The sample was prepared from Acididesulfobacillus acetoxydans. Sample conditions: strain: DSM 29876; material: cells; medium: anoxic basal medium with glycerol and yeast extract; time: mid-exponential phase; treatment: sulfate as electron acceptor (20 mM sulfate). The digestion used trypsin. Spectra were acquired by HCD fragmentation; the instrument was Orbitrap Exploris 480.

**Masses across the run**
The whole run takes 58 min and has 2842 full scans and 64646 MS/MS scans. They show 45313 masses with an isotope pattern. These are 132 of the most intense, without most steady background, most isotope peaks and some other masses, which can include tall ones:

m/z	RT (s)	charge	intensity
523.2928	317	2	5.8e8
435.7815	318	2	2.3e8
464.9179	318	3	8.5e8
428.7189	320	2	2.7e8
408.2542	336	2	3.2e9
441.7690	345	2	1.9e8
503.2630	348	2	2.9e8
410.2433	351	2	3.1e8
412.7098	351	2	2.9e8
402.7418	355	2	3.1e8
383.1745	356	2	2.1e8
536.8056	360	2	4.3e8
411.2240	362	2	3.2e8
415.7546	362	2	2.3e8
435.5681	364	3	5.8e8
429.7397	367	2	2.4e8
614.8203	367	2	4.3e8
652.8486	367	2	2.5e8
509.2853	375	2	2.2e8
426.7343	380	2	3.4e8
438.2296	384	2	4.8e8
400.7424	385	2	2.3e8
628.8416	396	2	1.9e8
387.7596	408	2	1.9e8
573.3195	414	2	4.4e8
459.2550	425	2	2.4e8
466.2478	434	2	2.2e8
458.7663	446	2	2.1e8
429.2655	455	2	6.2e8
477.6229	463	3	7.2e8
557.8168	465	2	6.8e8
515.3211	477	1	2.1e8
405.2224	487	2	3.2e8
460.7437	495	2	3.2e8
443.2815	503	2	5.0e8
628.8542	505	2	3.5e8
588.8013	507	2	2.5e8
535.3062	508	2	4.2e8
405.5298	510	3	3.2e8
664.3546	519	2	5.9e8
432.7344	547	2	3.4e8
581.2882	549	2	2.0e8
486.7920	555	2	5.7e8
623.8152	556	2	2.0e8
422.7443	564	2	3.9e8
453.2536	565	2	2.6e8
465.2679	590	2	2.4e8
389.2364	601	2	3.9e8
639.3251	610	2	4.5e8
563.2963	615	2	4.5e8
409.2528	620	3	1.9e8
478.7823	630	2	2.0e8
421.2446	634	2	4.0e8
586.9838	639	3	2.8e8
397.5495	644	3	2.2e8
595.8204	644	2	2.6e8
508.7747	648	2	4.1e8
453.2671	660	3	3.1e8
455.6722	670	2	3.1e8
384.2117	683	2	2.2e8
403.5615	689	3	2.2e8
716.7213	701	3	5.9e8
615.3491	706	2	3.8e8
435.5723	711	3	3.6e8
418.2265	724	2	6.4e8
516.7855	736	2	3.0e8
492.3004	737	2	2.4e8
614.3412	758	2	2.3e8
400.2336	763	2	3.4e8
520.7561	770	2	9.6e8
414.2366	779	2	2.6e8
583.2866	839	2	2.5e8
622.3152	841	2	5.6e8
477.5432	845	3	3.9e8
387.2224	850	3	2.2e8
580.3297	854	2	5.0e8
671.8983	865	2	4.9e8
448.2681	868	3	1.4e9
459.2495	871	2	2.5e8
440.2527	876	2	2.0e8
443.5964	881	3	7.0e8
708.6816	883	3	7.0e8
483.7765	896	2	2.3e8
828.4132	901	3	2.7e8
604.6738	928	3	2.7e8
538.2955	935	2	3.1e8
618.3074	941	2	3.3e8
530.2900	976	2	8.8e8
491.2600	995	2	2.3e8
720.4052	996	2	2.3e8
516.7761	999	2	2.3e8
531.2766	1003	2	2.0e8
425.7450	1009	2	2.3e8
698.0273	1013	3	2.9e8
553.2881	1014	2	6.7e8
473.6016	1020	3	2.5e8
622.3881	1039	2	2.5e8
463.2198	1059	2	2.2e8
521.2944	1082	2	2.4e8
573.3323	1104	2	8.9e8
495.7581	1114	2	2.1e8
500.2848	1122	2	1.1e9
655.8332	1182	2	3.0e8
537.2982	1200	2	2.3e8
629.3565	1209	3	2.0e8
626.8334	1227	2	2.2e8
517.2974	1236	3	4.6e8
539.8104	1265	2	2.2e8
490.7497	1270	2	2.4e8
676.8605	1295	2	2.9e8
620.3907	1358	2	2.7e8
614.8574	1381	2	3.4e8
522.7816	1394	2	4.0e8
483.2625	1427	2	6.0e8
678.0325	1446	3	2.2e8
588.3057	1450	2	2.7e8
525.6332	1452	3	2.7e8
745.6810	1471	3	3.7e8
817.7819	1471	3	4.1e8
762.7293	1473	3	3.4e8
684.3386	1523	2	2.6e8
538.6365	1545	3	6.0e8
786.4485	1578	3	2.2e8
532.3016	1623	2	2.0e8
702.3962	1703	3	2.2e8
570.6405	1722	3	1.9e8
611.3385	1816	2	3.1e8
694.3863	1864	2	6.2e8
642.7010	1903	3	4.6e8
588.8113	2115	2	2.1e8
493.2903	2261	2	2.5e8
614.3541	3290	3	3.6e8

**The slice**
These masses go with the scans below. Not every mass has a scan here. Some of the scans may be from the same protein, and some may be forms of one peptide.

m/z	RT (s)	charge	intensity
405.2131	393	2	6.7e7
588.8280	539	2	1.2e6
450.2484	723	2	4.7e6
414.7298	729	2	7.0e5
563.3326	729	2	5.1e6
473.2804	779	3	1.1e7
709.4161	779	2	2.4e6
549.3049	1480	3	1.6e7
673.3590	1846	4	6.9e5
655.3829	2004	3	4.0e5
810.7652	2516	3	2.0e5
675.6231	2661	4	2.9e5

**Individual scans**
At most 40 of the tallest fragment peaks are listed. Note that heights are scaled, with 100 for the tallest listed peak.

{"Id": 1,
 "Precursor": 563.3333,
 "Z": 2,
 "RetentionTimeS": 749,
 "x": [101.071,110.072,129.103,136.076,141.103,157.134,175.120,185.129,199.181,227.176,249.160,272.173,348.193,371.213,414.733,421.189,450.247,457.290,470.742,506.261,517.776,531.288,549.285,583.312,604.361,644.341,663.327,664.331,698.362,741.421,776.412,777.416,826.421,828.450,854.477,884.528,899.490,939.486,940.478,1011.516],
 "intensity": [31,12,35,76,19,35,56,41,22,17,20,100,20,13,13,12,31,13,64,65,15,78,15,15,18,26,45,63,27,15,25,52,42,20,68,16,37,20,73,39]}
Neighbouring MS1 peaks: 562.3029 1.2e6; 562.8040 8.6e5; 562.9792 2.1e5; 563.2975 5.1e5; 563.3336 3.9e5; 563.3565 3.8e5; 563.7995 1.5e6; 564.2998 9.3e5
Suggested sequence: ILASHFGRPK
Estimated confidence: confident
Other contenders: none found
From: Phosphoglycerate kinase (pgk, A0A8S0WDY2)
Fragment assignments:
mz,ion
457.290,y4
604.361,y5
741.421,y6
371.213,y6++
828.450,y7
414.733,y7++
899.490,y8
450.247,y8++
227.176,b2
129.103,y1-H2O
199.181,a2
110.072,imm H

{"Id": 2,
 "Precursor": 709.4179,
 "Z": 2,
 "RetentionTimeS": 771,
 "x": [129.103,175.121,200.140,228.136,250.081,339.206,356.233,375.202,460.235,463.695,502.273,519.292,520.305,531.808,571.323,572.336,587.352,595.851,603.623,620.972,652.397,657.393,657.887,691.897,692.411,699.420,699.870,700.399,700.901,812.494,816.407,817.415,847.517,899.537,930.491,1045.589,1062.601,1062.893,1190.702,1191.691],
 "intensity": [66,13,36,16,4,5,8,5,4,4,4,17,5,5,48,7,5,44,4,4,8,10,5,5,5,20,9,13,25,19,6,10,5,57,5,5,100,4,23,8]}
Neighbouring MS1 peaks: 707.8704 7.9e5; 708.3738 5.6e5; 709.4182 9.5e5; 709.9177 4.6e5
Suggested sequence: NLKYSLKPVAER
Estimated confidence: confident
Other contenders: none found
From: Phosphoglycerate kinase (pgk, A0A8S0WDY2)
Fragment assignments:
mz,ion
175.121,y1
375.202,y3
571.323,y5
699.420,y6
812.494,y7
899.537,y8
1062.601,y9
531.808,y9++
1190.702,y10
595.851,y10++
652.397,y11++
228.136,b2
356.233,b3
519.292,b4
847.517,b7
1045.589,y9-NH3
339.206,b3-NH3
502.273,b4-NH3
200.140,a2
700.399,prec-H2O++
700.901,prec-NH3++

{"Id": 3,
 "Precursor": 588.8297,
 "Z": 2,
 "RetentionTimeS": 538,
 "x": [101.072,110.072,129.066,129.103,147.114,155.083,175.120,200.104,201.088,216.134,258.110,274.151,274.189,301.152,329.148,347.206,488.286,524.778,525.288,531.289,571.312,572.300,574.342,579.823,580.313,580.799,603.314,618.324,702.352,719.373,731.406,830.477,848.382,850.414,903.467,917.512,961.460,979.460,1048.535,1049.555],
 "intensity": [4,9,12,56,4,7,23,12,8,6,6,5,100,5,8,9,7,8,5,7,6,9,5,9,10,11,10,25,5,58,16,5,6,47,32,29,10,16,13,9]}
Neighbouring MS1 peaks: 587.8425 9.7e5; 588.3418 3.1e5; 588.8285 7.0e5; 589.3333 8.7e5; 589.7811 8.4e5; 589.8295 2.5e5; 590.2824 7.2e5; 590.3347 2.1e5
Suggested sequence: KMSVKDVDVR
Estimated confidence: confident
Other contenders: none found
From: Phosphoglycerate kinase (pgk, A0A8S0WDY2)
Fragment assignments:
mz,ion
175.120,y1
274.189,y2
488.286,y4
603.314,y5
731.406,y6
830.477,y7
917.512,y8
524.778,y9++
574.342,b5
903.467,b8
579.823,prec-H2O++
580.313,prec-NH3++
Likely interfering peptide: AGAEMTSQEVR/2 at m/z 589.78, with b2 129.066, b3 200.104, b4 329.148, y4 531.289, y5 618.324, y6 719.373, y7 850.414, y8 979.460

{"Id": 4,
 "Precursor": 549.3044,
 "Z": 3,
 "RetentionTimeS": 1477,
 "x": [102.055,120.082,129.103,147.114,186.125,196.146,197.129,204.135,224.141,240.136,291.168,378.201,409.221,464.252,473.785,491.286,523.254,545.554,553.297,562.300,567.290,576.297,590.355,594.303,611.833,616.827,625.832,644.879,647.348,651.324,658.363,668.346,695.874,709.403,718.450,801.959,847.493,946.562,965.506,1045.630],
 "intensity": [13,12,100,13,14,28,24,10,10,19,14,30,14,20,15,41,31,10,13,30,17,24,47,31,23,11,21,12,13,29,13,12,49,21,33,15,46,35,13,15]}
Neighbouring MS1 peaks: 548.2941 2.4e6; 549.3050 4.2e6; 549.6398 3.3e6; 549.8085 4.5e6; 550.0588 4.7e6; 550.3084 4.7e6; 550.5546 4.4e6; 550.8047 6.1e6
Suggested sequence: AALPTVQYLEREGAK
Estimated confidence: probable
Other contenders: none found
From: Phosphoglycerate kinase (pgk, A0A8S0WDY2)
Fragment assignments:
mz,ion
147.114,y1
965.506,y8
647.348,y11++
695.874,y12++
464.252,y12+++
129.103,y1-H2O
102.055,imm E

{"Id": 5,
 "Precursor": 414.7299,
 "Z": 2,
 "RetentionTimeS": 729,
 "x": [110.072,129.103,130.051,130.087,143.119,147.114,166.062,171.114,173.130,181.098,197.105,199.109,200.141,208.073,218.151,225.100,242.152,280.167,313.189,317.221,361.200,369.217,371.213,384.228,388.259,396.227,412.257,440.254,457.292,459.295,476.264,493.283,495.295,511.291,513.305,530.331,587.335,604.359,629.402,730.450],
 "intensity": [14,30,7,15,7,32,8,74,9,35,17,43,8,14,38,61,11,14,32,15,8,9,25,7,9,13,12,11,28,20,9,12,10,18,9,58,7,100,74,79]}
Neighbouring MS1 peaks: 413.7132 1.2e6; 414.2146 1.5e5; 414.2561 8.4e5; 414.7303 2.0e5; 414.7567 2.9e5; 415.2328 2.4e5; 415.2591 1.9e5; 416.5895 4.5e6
Against scan 1, the neutral mass is about 297.21 Da lighter. The two peak together, so the shorter may have broken off the longer in the ion source. Recurring here: that scan's y4, y5 and y6++.
Suggested sequence: SHFGRPK
Estimated confidence: confident
Other contenders: none found
From: Phosphoglycerate kinase (pgk, A0A8S0WDY2)
Fragment assignments:
mz,ion
147.114,y1
457.292,y4
604.359,y5
371.213,y6++
225.100,b2
129.103,y1-H2O
130.087,y1-NH3
587.335,y5-NH3
197.105,a2
361.200,FGR internal
110.072,imm H

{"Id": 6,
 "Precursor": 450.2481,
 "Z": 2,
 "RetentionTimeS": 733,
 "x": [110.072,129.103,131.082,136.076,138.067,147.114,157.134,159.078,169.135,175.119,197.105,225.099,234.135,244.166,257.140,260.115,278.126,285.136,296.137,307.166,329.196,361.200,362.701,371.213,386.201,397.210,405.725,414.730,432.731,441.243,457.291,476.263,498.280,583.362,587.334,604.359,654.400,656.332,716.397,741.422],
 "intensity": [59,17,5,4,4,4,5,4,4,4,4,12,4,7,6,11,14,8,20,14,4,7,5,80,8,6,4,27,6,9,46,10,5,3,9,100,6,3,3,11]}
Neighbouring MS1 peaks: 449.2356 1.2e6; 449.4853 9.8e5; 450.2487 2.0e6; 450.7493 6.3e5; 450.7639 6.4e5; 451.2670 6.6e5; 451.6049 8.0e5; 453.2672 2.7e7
Against scan 5, the neutral mass is about 71.04 Da heavier. The peaks in common include scan 5's y1, y4, y5 and y6++. Moved by the same mass: scan 5's b2 to 296.137 (b3 here).
Suggested sequence: ASHFGRPK
Estimated confidence: confident
Other contenders: none found
From: Phosphoglycerate kinase (pgk, A0A8S0WDY2)
Fragment assignments:
mz,ion
147.114,y1
244.166,y2
457.291,y4
604.359,y5
741.422,y6
371.213,y6++
414.730,y7++
159.078,b2
296.137,b3
656.332,b6
129.103,y1-H2O
587.334,y5-NH3
362.701,y6-NH3++
405.725,y7-H2O++
278.126,b3-H2O
131.082,a2
441.243,prec-H2O++
197.105,SH-CO internal
225.099,SH internal
257.140,HF-CO internal
285.136,HF internal
361.200,FGR internal
110.072,imm H

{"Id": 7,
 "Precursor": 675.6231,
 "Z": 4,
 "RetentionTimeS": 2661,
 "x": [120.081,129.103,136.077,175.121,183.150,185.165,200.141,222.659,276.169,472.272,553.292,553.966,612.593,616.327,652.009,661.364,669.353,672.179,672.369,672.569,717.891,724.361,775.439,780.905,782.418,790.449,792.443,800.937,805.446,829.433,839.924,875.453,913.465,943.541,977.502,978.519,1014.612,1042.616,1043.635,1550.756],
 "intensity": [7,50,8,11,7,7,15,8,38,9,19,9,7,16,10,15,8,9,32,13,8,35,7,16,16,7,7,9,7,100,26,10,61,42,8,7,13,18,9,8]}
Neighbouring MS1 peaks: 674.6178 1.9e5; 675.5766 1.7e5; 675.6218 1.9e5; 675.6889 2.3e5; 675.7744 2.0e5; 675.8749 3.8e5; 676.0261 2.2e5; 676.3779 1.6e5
Suggested sequence: VLVRVDFNVPLSEGGQITDDTRIR
Estimated confidence: probable
Other contenders: none found
From: Phosphoglycerate kinase (pgk, A0A8S0WDY2)
Fragment assignments:
mz,ion
175.121,y1
222.659,y3++
616.327,y11++
724.361,y13++
780.905,y14++
829.433,y15++
553.292,y15+++
943.541,b8
472.272,b8++
1042.616,b9
185.165,a2
1014.612,a9
120.081,imm F

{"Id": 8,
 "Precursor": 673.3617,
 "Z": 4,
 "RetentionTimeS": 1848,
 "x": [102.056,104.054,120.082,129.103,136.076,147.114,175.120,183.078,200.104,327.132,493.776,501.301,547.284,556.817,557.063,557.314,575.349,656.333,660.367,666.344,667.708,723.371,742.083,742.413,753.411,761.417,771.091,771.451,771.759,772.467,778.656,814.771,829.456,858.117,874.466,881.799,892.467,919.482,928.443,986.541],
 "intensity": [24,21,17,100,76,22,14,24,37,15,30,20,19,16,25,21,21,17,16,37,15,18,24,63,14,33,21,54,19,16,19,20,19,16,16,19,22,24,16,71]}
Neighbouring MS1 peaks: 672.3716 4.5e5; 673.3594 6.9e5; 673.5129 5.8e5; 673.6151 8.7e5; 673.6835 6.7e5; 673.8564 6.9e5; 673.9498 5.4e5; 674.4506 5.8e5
Suggested sequence: AQGYSVGKSLLEEDKVPLAQDLMAK
Estimated confidence: possible
Other contenders: none found
From: Phosphoglycerate kinase (pgk, A0A8S0WDY2), if the peptide is right
Fragment assignments:
mz,ion
147.114,y1
986.541,y9
493.776,y9++
200.104,b2
129.103,y1-H2O
183.078,b2-NH3
892.467,b17-H2O++
102.056,imm E
104.054,imm M
136.076,imm Y

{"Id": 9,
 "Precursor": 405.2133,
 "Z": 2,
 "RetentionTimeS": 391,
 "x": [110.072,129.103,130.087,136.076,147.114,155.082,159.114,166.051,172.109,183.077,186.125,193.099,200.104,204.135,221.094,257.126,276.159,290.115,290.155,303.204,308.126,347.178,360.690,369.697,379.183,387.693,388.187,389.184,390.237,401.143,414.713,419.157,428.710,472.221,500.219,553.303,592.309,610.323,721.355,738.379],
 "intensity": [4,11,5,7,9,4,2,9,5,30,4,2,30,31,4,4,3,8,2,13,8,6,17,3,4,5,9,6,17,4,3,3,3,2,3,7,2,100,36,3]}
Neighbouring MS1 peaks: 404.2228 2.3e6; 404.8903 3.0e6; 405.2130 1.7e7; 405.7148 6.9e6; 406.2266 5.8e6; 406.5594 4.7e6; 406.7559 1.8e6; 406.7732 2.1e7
Suggested sequence: AQGYSVGK
Estimated confidence: confident
Other contenders: none found
From: Phosphoglycerate kinase (pgk, A0A8S0WDY2)
Fragment assignments:
mz,ion
147.114,y1
204.135,y2
303.204,y3
390.237,y4
553.303,y5
610.323,y6
738.379,y7
369.697,y7++
200.104,b2
257.126,b3
129.103,y1-H2O
130.087,y1-NH3
186.125,y2-H2O
592.309,y6-H2O
721.355,y7-NH3
360.690,y7-H2O++
183.077,b2-NH3
172.109,a2
193.099,GY-CO internal
221.094,GY internal
290.115,GYS-H2O internal
308.126,GYS internal
136.076,imm Y

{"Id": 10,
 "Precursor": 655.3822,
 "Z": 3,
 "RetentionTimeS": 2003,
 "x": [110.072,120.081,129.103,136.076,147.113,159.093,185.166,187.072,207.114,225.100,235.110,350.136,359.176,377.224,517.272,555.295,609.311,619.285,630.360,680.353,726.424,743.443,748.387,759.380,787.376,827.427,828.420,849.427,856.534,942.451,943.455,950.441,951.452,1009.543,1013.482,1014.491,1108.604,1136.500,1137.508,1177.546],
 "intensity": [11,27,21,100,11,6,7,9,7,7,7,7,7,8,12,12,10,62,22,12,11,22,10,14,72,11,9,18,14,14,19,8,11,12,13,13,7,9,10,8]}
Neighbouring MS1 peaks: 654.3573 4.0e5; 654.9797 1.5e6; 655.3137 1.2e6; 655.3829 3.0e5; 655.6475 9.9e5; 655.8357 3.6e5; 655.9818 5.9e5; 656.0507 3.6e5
Suggested sequence: DAVAKLQPGEVLLLENVR
Estimated confidence: probable
Other contenders: none found
From: Phosphoglycerate kinase (pgk, A0A8S0WDY2)
Fragment assignments:
mz,ion
517.272,y4
630.360,y5
743.443,y6
856.534,y7
187.072,b2
726.424,b7
1009.543,b10
1108.604,b11
Likely interfering peptide: RFEADPAYADFATMMVK/3 at m/z 654.98, with y1 147.113, y3 377.224, y5 609.311, b5 619.285, y6 680.353, b7 787.376, y8 942.451, b8 950.441, y9 1013.482, b10 1136.500

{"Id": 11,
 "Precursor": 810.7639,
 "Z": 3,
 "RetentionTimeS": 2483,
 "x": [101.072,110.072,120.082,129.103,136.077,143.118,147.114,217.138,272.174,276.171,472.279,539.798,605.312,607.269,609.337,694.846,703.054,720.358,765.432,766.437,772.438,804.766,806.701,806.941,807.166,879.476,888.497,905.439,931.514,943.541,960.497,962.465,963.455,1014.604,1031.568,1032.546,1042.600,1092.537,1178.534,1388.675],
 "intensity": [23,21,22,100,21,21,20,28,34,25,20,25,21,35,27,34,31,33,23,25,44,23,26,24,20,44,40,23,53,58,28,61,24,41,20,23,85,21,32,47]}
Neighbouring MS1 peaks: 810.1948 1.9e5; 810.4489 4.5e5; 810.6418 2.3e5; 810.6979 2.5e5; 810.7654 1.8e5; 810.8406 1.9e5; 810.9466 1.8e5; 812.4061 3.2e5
Compared with scan 7, this peptide measures about 269.19 Da lighter. Shared peaks include that scan's b8, b8++ and b9. Moved by the same mass, divided by the ion's charge: scan 7's y15++ to 694.846 (y13++ here).
Suggested sequence: VLVRVDFNVPLSEGGQITDDTR
Estimated confidence: probable
Other contenders: none found
From: Phosphoglycerate kinase (pgk, A0A8S0WDY2)
Fragment assignments:
mz,ion
276.171,y2
607.269,y5
720.358,y6
905.439,y8
962.465,y9
1178.534,y11
1388.675,y13
694.846,y13++
943.541,b8
472.279,b8++
1042.600,b9
804.766,prec-H2O+++
101.072,imm Q
120.082,imm F

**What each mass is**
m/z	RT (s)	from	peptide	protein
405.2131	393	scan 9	AQGYSVGK	pgk
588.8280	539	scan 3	KMSVKDVDVR	pgk
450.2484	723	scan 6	ASHFGRPK	pgk
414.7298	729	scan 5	SHFGRPK	pgk
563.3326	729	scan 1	ILASHFGRPK	pgk
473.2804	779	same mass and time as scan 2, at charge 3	NLKYSLKPVAER	pgk
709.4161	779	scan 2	NLKYSLKPVAER	pgk
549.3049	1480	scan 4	AALPTVQYLEREGAK	pgk
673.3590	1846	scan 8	AQGYSVGKSLLEEDKVPLAQDLMAK (uncertain)	pgk, if the peptide is right
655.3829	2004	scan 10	DAVAKLQPGEVLLLENVR	pgk
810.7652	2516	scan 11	VLVRVDFNVPLSEGGQITDDTR	pgk
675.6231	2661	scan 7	VLVRVDFNVPLSEGGQITDDTRIR	pgk

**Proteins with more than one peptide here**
- Scans 1, 2, 3, 4, 5, 6, 7, 9, 10 and 11: 10 peptides of Phosphoglycerate kinase (pgk, A0A8S0WDY2). These scans cover residues 3-12, 16-54, 56-65, 69-80, 102-119 and 229-236 of its 397 residues. Scan 8 may belong here too.